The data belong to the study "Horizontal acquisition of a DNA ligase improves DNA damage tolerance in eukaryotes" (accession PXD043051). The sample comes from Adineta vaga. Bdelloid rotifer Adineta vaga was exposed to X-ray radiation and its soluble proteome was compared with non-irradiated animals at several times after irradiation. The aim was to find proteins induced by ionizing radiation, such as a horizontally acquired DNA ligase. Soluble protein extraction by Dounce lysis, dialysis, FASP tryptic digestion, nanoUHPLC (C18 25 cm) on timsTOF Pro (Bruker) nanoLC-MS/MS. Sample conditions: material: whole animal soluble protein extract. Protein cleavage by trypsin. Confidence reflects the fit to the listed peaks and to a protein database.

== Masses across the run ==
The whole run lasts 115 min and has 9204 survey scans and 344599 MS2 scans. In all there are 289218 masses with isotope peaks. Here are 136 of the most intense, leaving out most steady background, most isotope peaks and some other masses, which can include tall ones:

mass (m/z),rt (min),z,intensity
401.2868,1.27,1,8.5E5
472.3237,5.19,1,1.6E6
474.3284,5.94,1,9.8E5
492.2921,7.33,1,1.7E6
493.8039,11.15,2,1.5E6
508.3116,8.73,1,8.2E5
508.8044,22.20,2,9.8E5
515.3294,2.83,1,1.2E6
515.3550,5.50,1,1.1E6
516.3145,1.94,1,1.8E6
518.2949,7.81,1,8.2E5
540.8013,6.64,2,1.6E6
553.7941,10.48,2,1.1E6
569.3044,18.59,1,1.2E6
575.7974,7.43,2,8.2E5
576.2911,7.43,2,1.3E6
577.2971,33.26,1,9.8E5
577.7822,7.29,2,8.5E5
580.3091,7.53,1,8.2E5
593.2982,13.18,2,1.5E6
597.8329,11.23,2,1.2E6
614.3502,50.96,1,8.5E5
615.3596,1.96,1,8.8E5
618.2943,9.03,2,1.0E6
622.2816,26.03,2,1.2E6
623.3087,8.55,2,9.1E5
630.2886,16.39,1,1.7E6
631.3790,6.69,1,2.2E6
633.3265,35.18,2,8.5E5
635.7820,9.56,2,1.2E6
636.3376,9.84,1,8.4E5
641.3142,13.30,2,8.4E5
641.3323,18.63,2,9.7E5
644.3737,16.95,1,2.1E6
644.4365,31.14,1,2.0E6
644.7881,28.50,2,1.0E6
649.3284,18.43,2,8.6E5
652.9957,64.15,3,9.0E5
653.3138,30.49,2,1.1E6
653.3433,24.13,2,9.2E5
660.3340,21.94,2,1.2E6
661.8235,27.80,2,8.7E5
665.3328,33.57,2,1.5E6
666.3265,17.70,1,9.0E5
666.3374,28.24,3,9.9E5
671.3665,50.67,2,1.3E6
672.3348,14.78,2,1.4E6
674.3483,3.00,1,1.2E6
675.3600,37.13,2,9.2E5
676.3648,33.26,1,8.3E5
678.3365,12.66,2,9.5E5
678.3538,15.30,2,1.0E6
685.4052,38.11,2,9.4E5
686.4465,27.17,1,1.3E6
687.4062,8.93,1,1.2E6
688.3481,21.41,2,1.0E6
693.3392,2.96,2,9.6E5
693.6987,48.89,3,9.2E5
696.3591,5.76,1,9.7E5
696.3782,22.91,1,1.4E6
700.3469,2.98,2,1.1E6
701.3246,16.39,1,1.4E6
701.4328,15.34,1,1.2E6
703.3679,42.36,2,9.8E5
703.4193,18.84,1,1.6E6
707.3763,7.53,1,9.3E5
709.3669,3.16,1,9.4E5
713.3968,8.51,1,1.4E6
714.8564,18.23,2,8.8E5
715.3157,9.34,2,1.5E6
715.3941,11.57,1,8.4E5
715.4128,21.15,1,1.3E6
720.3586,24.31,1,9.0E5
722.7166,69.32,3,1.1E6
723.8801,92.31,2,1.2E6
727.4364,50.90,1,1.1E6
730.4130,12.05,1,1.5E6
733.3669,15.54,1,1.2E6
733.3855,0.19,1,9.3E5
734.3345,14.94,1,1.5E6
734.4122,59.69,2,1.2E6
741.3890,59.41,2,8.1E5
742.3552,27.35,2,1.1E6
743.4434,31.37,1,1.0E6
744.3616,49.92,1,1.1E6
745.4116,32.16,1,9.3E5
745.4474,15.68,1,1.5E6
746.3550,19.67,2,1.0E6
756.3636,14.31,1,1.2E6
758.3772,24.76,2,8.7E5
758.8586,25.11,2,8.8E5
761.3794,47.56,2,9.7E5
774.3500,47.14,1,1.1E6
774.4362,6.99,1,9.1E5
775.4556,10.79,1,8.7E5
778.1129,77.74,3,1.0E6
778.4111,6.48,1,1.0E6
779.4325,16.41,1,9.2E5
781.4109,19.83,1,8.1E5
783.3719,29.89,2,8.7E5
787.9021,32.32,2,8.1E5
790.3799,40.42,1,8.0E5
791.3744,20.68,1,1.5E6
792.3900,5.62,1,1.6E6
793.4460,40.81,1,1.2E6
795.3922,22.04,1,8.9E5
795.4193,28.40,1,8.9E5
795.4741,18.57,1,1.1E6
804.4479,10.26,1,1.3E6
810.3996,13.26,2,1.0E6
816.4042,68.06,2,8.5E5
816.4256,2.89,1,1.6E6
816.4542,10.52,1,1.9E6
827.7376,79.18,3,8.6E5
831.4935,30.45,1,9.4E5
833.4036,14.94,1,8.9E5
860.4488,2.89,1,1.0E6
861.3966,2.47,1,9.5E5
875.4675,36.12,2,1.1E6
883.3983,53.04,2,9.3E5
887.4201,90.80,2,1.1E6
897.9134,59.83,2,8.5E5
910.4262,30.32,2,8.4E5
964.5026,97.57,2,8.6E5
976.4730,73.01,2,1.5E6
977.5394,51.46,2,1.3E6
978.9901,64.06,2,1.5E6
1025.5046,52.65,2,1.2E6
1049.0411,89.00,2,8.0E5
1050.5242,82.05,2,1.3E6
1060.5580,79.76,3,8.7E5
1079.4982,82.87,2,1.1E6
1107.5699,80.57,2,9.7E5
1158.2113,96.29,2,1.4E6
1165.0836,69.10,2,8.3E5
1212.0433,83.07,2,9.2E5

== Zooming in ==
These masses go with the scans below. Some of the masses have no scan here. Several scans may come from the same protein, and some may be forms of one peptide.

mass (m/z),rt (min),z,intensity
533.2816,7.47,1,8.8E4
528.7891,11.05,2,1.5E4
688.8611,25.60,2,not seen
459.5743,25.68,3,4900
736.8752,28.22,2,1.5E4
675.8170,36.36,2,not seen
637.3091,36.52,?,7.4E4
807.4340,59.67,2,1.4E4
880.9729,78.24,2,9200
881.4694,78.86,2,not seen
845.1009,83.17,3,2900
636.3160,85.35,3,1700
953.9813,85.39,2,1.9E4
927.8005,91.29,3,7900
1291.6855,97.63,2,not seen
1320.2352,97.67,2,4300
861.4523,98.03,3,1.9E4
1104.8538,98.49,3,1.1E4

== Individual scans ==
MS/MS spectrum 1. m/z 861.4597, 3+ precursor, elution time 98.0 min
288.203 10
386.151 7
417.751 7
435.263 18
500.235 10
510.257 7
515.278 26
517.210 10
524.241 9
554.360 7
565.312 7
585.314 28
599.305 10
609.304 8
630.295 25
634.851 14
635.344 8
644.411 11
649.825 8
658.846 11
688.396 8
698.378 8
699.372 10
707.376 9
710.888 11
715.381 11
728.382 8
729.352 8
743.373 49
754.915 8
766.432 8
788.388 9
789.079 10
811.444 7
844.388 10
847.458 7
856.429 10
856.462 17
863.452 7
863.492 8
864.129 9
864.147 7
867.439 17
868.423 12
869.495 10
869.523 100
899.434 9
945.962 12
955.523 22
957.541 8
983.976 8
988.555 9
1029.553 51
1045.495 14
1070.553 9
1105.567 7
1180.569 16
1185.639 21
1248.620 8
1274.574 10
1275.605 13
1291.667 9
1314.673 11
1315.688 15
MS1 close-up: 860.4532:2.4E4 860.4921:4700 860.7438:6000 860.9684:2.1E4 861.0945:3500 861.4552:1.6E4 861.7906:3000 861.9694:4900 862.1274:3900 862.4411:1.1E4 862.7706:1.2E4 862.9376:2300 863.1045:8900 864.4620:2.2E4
Assignment: LC[Carbamidomethyl]DGAIILVDVVEGVC[Carbamidomethyl]PQTLAALR
Certainty: high, 99%
Labelled peaks:
288.203 y2
644.411 y6
869.523 y8
435.263 y8(2+)
1029.553 y9
515.278 y9(2+)
1185.639 y11
1314.673 y12
707.376 y13(2+)
517.210 b5
630.295 b6
743.373 b7
856.462 b8
955.523 b9
1070.553 b10
698.378 y13-H2O(2+)
715.381 a7
386.151 int. C[Carbamidomethyl]PQ

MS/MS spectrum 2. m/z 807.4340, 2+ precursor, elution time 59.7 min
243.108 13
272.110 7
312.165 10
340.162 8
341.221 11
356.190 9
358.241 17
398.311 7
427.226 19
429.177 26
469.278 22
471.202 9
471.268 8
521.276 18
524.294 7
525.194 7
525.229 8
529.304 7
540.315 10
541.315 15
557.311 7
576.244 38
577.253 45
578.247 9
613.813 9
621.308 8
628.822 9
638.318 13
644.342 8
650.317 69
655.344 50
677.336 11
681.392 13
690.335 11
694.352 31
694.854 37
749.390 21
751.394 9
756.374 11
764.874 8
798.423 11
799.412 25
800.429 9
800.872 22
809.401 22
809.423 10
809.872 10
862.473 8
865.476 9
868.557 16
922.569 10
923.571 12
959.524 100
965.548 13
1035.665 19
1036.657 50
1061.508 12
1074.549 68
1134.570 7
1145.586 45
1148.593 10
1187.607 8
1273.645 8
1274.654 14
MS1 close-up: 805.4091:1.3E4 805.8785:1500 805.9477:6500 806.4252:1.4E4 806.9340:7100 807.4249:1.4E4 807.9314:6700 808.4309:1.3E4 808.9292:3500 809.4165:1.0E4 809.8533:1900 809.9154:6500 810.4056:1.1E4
Assignment: LLNQADPLVEC[Carbamidomethyl]TLK
Certainty: high, 99%
Labelled peaks:
521.276 y4
650.317 y5
749.390 y6
862.473 y7
959.524 y8
1074.549 y9
1145.586 y10
1273.645 y11
694.352 y12(2+)
341.221 b3
469.278 b4
540.315 b5
655.344 b6
865.476 b8
471.268 y8-H2O(2+)
628.822 y11-NH3(2+)
638.318 b6-NH3
798.423 precursor-H2O(2+)
243.108 int. NQ
429.177 int. NQAD
694.854 y12(2+) 13C

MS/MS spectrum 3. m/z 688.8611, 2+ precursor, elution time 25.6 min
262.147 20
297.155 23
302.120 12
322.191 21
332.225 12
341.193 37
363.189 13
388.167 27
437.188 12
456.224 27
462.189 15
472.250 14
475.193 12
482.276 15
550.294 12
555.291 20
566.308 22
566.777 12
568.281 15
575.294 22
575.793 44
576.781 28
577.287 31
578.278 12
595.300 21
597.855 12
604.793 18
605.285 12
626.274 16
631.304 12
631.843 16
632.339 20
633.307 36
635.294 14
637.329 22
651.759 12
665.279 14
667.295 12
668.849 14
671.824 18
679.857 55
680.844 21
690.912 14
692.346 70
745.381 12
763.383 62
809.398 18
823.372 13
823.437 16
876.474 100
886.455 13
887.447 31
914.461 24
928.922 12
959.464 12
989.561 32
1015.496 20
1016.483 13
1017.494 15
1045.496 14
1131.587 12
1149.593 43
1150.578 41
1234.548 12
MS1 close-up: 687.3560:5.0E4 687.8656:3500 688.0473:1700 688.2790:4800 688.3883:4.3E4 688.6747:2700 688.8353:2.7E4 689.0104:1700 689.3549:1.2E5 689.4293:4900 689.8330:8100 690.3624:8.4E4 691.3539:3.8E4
Assignment: NIC[Carbamidomethyl]ILAHVDHGK
Certainty: high, 99%
Labelled peaks:
341.193 y3
456.224 y4
555.291 y5
692.346 y6
763.383 y7
876.474 y8
989.561 y9
1149.593 y10
575.294 y10(2+)
631.843 y11(2+)
388.167 b3
745.381 y7-H2O
1131.587 y10-H2O
566.777 y10-NH3(2+)
679.857 precursor-H2O(2+)
322.191 int. LAH
632.339 y11(2+) 13C

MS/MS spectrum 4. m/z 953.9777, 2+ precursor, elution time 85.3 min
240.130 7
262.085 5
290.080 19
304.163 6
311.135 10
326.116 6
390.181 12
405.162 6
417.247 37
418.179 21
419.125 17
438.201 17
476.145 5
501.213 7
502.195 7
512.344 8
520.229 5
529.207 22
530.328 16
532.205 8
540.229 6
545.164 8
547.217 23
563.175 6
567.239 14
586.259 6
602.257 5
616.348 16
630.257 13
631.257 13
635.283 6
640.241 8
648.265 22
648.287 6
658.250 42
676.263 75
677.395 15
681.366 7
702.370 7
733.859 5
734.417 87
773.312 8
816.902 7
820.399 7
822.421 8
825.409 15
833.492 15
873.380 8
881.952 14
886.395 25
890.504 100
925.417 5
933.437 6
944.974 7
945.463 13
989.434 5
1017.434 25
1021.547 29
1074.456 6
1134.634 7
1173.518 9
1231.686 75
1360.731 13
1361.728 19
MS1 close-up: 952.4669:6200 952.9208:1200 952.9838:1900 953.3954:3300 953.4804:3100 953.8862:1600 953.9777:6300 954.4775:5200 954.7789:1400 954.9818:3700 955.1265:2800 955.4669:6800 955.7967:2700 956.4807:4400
Assignment: GSLC[Propionamide]DEPLMGVGFIIER
Certainty: medium, 75%
Labelled peaks:
304.163 y2
417.247 y3
530.328 y4
677.395 y5
734.417 y6
833.492 y7
890.504 y8
1021.547 y9
1134.634 y10
1231.686 y11
616.348 y11(2+)
1360.731 y12
825.409 y14(2+)
881.952 y15(2+)
547.217 b5
676.263 b6
773.312 b7
886.395 b8
1017.434 b9
1074.456 b10
1173.518 b11
816.902 y14-NH3(2+)
240.130 b3-H2O
529.207 b5-H2O
658.250 b6-H2O
648.265 a6
944.974 precursor-H2O(2+)
945.463 precursor-NH3(2+)
262.085 int. C[Propionamide]D-CO
290.080 int. C[Propionamide]D
419.125 int. C[Propionamide]DE
532.205 int. LC[Propionamide]DE
1361.728 y12 13C

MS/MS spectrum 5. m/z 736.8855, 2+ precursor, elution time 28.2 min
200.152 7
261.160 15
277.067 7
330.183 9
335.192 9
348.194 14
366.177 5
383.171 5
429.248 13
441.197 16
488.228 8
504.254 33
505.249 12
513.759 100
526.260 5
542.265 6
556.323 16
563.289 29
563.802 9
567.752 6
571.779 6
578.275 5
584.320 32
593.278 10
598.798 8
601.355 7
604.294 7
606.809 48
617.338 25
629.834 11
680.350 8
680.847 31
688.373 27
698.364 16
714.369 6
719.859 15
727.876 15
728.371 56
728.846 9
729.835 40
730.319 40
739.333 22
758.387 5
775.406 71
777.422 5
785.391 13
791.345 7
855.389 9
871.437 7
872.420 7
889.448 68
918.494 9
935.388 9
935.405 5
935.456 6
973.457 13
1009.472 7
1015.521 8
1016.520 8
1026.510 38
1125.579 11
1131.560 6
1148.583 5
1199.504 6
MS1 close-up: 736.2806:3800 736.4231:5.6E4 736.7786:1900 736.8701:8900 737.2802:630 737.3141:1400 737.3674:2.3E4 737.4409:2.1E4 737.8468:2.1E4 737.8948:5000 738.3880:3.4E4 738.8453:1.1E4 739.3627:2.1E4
Assignment: LFSVHNSALS[Formyl]QNK
Certainty: medium, 80%
Labelled peaks:
504.254 y4
617.338 y5
688.373 y6
775.406 y7
889.448 y8
1026.510 y9
513.759 y9(2+)
1125.579 y10
563.289 y10(2+)
261.160 b2
348.194 b3
584.320 b5
698.364 b6
785.391 b7
606.809 b11(2+)
758.387 y7-NH3
871.437 y8-H2O
872.420 y8-NH3
1009.472 y9-NH3
505.249 y9-NH3(2+)
330.183 b3-H2O
429.248 b4-H2O
680.350 b6-H2O
727.876 precursor-H2O(2+)
728.371 precursor-NH3(2+)

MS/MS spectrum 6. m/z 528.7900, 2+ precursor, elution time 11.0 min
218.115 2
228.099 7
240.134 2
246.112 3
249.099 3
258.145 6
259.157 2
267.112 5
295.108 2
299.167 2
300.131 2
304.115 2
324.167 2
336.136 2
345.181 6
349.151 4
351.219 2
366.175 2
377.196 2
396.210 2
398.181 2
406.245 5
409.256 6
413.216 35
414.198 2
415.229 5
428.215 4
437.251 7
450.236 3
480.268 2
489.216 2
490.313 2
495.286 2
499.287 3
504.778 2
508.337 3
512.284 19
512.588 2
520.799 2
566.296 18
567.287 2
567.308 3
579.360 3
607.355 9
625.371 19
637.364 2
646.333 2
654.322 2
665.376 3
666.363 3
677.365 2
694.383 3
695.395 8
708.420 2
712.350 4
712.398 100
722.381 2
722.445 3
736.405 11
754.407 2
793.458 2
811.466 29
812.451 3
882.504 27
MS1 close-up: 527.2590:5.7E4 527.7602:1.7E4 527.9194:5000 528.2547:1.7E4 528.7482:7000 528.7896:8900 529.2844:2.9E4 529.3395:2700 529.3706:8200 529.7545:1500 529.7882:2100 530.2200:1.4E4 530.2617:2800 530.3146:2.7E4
Assignment: SSAVSLVHEK
Certainty: high, 99%
Labelled peaks:
413.216 y3
512.284 y4
625.371 y5
712.398 y6
811.466 y7
406.245 y7(2+)
882.504 y8
246.112 b3
345.181 b4
258.145 y2-H2O
607.355 y5-H2O
694.383 y6-H2O
793.458 y7-H2O
228.099 b3-H2O
414.198 b5-H2O
218.115 a3
249.099 int. HE-H2O
267.112 int. HE
437.251 int. SLVH

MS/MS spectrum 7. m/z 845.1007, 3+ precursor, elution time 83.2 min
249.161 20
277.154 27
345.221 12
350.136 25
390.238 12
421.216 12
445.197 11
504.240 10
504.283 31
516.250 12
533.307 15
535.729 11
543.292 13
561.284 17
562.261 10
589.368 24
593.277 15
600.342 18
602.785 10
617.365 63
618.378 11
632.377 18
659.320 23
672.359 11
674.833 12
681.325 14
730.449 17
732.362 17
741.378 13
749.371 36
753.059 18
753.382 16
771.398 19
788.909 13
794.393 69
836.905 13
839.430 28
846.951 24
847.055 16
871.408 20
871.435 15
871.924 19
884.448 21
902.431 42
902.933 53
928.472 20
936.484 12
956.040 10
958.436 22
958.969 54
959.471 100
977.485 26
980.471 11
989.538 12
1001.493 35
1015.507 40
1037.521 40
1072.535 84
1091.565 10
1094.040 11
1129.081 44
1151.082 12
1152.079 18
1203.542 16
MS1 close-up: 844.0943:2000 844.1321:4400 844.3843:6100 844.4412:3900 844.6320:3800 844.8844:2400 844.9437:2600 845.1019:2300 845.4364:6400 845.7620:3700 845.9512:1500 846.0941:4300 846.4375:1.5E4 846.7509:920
Assignment: YLINLIDTPGHVDFSSEVSTAVR
Certainty: fairly high, 90%
Labelled peaks:
345.221 y3
533.307 y5
632.377 y6
794.393 y15(2+)
902.431 y17(2+)
958.969 y18(2+)
1015.507 y19(2+)
1072.535 y20(2+)
1129.081 y21(2+)
277.154 b2
390.238 b3
504.283 b4
617.365 b5
730.449 b6
600.342 b5-NH3
249.161 a2
589.368 a5
839.430 precursor-NH3(3+)
350.136 int. DFS
902.933 y17(2+) 13C
959.471 y18(2+) 13C

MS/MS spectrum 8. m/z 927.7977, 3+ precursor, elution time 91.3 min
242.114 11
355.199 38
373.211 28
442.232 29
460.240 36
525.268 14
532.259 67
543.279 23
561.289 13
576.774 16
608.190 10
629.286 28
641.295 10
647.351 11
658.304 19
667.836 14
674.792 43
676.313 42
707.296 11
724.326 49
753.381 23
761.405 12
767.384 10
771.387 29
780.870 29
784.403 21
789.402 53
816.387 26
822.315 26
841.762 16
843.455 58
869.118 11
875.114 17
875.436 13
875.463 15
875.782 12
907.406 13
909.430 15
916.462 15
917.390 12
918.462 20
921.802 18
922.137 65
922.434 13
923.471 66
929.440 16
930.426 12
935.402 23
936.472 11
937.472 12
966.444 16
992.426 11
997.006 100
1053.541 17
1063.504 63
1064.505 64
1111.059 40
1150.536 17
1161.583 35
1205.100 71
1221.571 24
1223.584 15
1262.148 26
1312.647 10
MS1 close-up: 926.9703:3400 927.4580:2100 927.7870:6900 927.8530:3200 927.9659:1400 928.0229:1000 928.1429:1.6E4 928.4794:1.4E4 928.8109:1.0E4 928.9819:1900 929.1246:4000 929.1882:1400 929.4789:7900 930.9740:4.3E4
Assignment: SATLSTDIFC[Carbamidomethyl]PSFTGLHFEVSPIVR
Certainty: fairly high, 90%
Labelled peaks:
843.455 y15(2+)
923.471 y16(2+)
997.006 y17(2+)
1053.541 y18(2+)
1111.059 y19(2+)
1161.583 y20(2+)
1205.100 y21(2+)
875.114 y23(3+)
373.211 b4
460.240 b5
561.289 b6
676.313 b7
789.402 b8
936.472 b9
242.114 b3-H2O
355.199 b4-H2O
442.232 b5-H2O
543.279 b6-H2O
658.304 b7-H2O
771.387 b8-H2O
918.462 b9-H2O
909.430 b17-H2O(2+)
761.405 a8
921.802 precursor-H2O(3+)
937.472 b9 13C
Looks chimeric with: TIDDFDDIGPC[Carbamidomethyl]VVLASPGMMQSGLSR (3+), giving y6 647.351, b7 822.315, b8 935.402, y9 966.444, b9 992.426, y10 1063.504, y11 1150.536, y12 1221.571

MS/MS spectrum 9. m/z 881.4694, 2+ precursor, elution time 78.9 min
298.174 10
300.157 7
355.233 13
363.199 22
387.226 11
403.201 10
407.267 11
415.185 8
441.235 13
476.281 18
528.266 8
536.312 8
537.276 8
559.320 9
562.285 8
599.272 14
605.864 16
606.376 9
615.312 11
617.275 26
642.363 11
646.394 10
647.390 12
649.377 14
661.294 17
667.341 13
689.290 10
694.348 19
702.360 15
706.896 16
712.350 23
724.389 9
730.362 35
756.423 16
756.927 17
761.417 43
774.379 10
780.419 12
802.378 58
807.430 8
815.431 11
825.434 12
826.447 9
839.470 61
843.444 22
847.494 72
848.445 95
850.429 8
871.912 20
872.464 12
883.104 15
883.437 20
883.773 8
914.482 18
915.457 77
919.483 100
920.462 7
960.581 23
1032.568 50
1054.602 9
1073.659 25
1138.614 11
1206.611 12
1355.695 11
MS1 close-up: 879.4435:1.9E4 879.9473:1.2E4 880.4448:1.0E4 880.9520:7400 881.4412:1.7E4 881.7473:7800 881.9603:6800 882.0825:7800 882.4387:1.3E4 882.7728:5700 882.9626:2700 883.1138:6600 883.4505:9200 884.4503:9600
Assignment: TTLADDLLASN[Deamidated]GIISTR
Certainty: high, 98%
Labelled peaks:
363.199 y3
476.281 y4
646.394 y6
761.417 y7
848.445 y8
919.483 y9
1032.568 y10
780.419 y15(2+)
387.226 b4
617.275 b6
730.362 b7
843.444 b8
914.482 b9
298.174 b3-H2O
599.272 b6-H2O
712.350 b7-H2O
825.434 b8-H2O
872.464 precursor-H2O(2+)
300.157 int. LAD
415.185 int. LADD

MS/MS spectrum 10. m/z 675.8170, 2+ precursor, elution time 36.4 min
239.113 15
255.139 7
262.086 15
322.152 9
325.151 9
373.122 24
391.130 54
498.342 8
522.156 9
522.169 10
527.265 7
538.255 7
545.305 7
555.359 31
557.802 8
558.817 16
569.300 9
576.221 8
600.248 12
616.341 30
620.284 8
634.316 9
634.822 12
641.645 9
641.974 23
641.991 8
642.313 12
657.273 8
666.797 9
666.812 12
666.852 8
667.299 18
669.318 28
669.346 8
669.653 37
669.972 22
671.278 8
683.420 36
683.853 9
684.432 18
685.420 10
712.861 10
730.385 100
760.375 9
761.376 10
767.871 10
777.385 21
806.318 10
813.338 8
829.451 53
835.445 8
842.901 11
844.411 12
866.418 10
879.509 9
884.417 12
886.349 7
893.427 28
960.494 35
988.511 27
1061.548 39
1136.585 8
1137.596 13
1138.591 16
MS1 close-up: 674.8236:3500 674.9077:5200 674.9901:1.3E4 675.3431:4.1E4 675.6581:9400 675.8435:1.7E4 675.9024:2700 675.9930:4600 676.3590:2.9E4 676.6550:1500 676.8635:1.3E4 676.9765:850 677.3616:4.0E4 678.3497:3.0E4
Assignment: C[Carbamidomethyl]ETMVNAEALGR
Certainty: high, 99%
Labelled peaks:
545.305 y5
616.341 y6
730.385 y7
829.451 y8
960.494 y9
1061.548 y10
391.130 b3
522.169 b4
806.318 b7
373.122 b3-H2O
262.086 a2
666.812 precursor-H2O(2+)
667.299 precursor-NH3(2+)

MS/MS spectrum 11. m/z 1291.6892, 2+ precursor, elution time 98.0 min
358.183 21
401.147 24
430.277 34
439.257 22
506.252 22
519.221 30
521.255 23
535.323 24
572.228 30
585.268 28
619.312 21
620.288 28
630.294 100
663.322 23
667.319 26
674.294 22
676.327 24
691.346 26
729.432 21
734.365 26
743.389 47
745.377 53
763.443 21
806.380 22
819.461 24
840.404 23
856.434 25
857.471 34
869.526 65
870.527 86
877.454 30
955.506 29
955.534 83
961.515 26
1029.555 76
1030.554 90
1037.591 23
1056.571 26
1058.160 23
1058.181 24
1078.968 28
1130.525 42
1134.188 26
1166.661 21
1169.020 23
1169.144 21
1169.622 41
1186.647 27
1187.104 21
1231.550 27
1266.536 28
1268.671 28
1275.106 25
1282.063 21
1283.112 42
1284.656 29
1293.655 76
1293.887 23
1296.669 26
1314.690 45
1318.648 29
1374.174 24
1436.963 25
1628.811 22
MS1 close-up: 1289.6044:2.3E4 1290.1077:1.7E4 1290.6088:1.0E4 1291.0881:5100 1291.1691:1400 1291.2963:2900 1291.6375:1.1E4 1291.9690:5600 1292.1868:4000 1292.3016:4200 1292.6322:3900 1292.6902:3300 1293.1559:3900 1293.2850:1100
Same neutral mass as scan 1, at another charge and at about the same time. The peaks in common include that scan's b6, b7, b9, y8, y9 and y12.
Assignment: LC[Carbamidomethyl]DGAIILVDVVEGVC[Carbamidomethyl]PQTLAALR
Certainty: fairly high, 90%
Labelled peaks:
430.277 y4
869.526 y8
1029.555 y9
1314.690 y12
630.294 b6
743.389 b7
955.534 b9
1169.622 b11
1296.669 y12-H2O
1030.554 y9 13C

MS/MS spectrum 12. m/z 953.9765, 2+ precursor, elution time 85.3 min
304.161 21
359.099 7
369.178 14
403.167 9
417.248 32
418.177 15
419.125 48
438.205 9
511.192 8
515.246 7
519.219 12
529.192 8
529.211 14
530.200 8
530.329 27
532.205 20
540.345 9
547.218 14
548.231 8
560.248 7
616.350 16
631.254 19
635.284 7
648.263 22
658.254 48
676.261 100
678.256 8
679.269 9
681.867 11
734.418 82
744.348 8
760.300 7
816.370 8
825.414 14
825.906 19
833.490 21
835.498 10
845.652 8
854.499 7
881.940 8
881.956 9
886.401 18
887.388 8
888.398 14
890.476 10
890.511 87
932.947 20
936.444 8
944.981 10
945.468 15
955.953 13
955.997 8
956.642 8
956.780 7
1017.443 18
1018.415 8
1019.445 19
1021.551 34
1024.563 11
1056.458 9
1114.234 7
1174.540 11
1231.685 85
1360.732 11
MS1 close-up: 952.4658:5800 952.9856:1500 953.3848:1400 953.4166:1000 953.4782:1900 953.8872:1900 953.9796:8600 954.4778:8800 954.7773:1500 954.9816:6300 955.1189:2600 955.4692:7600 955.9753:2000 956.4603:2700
Assignment: GSLC[Propionamide]DEPLMGVGFIIER
Certainty: medium, 70%
Labelled peaks:
304.161 y2
417.248 y3
530.329 y4
734.418 y6
833.490 y7
890.511 y8
1021.551 y9
1231.685 y11
616.350 y11(2+)
1360.732 y12
825.414 y14(2+)
881.940 y15(2+)
547.218 b5
676.261 b6
886.401 b8
1017.443 b9
529.211 b5-H2O
658.254 b6-H2O
1056.458 b10-H2O
648.263 a6
944.981 precursor-H2O(2+)
945.468 precursor-NH3(2+)
403.167 int. LC[Propionamide]D
419.125 int. C[Propionamide]DE
532.205 int. LC[Propionamide]DE

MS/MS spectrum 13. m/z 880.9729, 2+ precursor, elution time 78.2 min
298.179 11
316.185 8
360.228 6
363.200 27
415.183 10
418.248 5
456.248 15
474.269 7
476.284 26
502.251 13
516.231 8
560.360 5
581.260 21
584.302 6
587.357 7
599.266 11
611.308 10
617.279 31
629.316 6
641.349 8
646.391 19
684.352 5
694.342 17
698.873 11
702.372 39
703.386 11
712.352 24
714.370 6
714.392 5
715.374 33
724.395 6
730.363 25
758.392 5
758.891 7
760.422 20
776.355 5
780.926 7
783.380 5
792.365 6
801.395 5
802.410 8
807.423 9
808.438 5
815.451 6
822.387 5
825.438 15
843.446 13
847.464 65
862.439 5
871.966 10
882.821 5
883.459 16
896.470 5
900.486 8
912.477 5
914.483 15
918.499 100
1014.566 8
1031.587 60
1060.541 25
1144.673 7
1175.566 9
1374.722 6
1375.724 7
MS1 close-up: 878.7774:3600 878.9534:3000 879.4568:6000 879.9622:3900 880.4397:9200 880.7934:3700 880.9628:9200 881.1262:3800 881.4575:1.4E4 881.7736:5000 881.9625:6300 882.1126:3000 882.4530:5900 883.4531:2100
Relative to scan 9, this peptide measures about 0.99 Da lighter. Recurring here: that scan's b6, b7, b8, b9, y3, y4 and y6. Moved by the same mass: that scan's y7 to 760.422, y8 to 847.464, y9 to 918.499, y10 to 1031.587.
Assignment: TTLADDLLASNGIISTR
Certainty: high, 99%
Labelled peaks:
363.200 y3
476.284 y4
646.391 y6
760.422 y7
847.464 y8
918.499 y9
1031.587 y10
1144.673 y11
1374.722 y13
316.185 b3
502.251 b5
617.279 b6
730.363 b7
843.446 b8
914.483 b9
900.486 y9-H2O
1014.566 y10-NH3
714.370 y14-H2O(2+)
298.179 b3-H2O
599.266 b6-H2O
712.352 b7-H2O
825.438 b8-H2O
896.470 b9-H2O
702.372 a7
815.451 a8
871.966 precursor-H2O(2+)
415.183 int. LADD
1375.724 y13 13C

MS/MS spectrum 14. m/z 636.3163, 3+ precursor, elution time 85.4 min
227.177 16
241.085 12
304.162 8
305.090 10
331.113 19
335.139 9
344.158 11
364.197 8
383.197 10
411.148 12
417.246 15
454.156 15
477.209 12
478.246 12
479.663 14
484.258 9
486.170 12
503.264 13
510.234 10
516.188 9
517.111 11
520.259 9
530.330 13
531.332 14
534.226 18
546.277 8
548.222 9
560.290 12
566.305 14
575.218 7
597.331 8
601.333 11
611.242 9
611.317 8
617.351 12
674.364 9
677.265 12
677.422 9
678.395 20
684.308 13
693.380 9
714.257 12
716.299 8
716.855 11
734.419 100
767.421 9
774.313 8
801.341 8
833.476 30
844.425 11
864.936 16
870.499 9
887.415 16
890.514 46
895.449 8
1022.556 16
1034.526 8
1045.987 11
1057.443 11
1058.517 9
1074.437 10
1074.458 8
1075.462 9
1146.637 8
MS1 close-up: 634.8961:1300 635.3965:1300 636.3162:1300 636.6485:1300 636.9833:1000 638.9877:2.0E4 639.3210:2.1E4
Assignment: GSLC[Propionamide]DEPLMGVGFIIER
Certainty: very low, 35%
Labelled peaks:
304.162 y2
417.246 y3
530.330 y4
734.419 y6
890.514 y8
1074.458 b10
1075.462 b10 13C

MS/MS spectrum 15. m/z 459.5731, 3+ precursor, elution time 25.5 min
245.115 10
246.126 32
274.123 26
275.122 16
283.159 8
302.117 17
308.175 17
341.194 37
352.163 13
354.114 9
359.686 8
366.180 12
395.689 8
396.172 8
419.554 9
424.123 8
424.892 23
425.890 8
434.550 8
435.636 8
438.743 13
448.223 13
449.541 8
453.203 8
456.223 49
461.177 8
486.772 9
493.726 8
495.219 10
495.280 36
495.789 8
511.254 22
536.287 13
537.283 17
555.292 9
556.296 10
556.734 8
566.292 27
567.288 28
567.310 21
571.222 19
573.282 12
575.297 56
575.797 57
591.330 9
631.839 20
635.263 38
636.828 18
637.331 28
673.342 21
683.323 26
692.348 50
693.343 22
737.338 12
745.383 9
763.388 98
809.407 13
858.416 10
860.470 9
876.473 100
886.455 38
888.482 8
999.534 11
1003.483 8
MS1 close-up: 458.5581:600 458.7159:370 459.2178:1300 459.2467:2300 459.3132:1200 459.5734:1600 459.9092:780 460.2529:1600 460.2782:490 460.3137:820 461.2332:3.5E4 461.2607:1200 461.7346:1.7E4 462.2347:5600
Same neutral mass as scan 3, at another charge and at about the same time. The peaks in common include scan 3's y3, y4, y5, y6, y7, y8, y10(2+) and y11(2+).
Assignment: NIC[Carbamidomethyl]ILAHVDHGK
Certainty: high, 99%
Labelled peaks:
341.194 y3
456.223 y4
555.292 y5
692.348 y6
763.388 y7
876.473 y8
438.743 y8(2+)
495.280 y9(2+)
575.297 y10(2+)
631.839 y11(2+)
537.283 y5-H2O
745.383 y7-H2O
486.772 y9-NH3(2+)
566.292 y10-H2O(2+)
246.126 int. IC[Carbamidomethyl]-CO
274.123 int. IC[Carbamidomethyl]
308.175 int. AHV
352.163 int. HVD
575.797 y10(2+) 13C

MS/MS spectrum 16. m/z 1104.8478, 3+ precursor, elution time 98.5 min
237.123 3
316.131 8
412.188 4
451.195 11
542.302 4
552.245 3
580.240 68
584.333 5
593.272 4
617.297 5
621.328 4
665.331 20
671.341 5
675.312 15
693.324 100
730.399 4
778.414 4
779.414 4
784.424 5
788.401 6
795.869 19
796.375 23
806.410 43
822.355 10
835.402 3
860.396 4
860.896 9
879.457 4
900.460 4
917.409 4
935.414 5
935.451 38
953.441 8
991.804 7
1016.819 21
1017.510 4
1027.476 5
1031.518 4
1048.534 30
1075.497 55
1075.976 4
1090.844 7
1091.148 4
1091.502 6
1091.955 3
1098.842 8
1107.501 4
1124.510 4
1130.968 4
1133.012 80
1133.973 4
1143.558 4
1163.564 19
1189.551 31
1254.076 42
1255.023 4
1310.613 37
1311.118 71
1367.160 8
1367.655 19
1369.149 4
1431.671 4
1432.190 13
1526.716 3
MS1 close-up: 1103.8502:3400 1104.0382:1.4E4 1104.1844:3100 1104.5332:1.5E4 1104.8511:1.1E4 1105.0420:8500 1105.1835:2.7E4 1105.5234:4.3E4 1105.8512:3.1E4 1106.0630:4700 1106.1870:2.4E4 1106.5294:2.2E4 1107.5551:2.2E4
Assignment: TYWEIIELDPFWEPQTEEEFLHFGEK
Certainty: fairly high, 90%
Labelled peaks:
617.297 y5
795.869 y13(2+)
860.396 y14(2+)
953.441 y15(2+)
1075.497 y17(2+)
1133.012 y18(2+)
1189.551 y19(2+)
1254.076 y20(2+)
1310.613 y21(2+)
1367.160 y22(2+)
1431.671 y23(2+)
1016.819 y24(3+)
451.195 b3
580.240 b4
693.324 b5
806.410 b6
935.451 b7
1048.534 b8
1163.564 b9
675.312 b5-H2O
788.401 b6-H2O
237.123 a2
552.245 a4
665.331 a5
778.414 a6
1098.842 precursor-H2O(3+)
316.131 int. WE
796.375 y13(2+) 13C
1311.118 y21(2+) 13C
1367.655 y22(2+) 13C

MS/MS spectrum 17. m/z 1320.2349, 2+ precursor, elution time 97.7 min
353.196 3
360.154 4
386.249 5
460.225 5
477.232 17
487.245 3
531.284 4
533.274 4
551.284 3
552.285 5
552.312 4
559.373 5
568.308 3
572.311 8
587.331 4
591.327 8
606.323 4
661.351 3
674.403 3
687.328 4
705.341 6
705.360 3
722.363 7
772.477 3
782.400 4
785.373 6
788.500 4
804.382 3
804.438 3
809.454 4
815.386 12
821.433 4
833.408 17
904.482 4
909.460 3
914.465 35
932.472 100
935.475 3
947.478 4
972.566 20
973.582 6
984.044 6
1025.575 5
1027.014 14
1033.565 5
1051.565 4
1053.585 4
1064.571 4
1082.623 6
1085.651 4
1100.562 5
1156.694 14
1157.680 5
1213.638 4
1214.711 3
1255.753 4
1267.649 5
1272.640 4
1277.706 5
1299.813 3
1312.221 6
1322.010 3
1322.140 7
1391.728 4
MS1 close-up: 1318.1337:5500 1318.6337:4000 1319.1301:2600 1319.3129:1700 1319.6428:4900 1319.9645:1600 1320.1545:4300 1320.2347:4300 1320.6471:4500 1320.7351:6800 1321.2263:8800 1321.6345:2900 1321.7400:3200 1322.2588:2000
Assignment: EFTVLDQVPAGNIVAIGQLDSLVLK
Certainty: high, 99%
Labelled peaks:
559.373 y5
674.403 y6
972.566 y9
1085.651 y10
1156.694 y11
1255.753 y12
1025.575 y20(2+)
477.232 b4
705.341 b6
833.408 b7
932.472 b8
1100.562 b10
360.154 b3-H2O
572.311 b5-H2O
687.328 b6-H2O
815.386 b7-H2O
914.465 b8-H2O
552.312 int. PAGNIV

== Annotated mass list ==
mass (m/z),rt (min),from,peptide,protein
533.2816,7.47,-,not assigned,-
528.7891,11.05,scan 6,SSAVSLVHEK,Ribosome assembly protein 1 (A0A814B9L2)
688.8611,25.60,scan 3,NIC[Carbamidomethyl]ILAHVDHGK,Ribosome assembly protein 1 (A0A814B9L2)
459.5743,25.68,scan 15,NIC[Carbamidomethyl]ILAHVDHGK,Ribosome assembly protein 1 (A0A814B9L2)
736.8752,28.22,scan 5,LFSVHNSALS[Formyl]QNK (uncertain),"Ribosome assembly protein 1 (A0A814B9L2), if the peptide is right"
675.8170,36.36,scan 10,C[Carbamidomethyl]ETMVNAEALGR,Ribosome assembly protein 1 (A0A814B9L2)
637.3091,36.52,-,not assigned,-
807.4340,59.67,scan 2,LLNQADPLVEC[Carbamidomethyl]TLK,Ribosome assembly protein 1 (A0A814B9L2)
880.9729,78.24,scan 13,TTLADDLLASNGIISTR,Ribosome assembly protein 1 (A0A814B9L2)
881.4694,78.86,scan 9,TTLADDLLASN[Deamidated]GIISTR,Ribosome assembly protein 1 (A0A814B9L2)
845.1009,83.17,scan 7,YLINLIDTPGHVDFSSEVSTAVR,Ribosome assembly protein 1 (A0A814B9L2)
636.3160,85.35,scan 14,GSLC[Propionamide]DEPLMGVGFIIER (only a guess),"a variant or close relative of Ribosome assembly protein 1 (A0A814B9L2), if the peptide is right"
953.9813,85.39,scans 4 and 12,GSLC[Propionamide]DEPLMGVGFIIER (uncertain),"a variant or close relative of Ribosome assembly protein 1 (A0A814B9L2), if the peptide is right"
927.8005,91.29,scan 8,SATLSTDIFC[Carbamidomethyl]PSFTGLHFEVSPIVR,Ribosome assembly protein 1 (A0A814B9L2)
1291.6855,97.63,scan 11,LC[Carbamidomethyl]DGAIILVDVVEGVC[Carbamidomethyl]PQTLAALR,Ribosome assembly protein 1 (A0A814B9L2)
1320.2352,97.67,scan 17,EFTVLDQVPAGNIVAIGQLDSLVLK,Ribosome assembly protein 1 (A0A814B9L2)
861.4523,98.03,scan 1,LC[Carbamidomethyl]DGAIILVDVVEGVC[Carbamidomethyl]PQTLAALR,Ribosome assembly protein 1 (A0A814B9L2)
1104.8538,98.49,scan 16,TYWEIIELDPFWEPQTEEEFLHFGEK,a variant or close relative of Ribosome assembly protein 1 (A0A814B9L2)

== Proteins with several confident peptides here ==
- Scans 1, 2, 3, 6, 7, 8, 9, 10, 11, 13, 15, 16 and 17: 10 peptides of Ribosome assembly protein 1 (EDS130_LOCUS11049, A0A814B9L2, Adineta ricciae) or of its close relatives. Scans 4, 5, 12 and 14 may belong here too.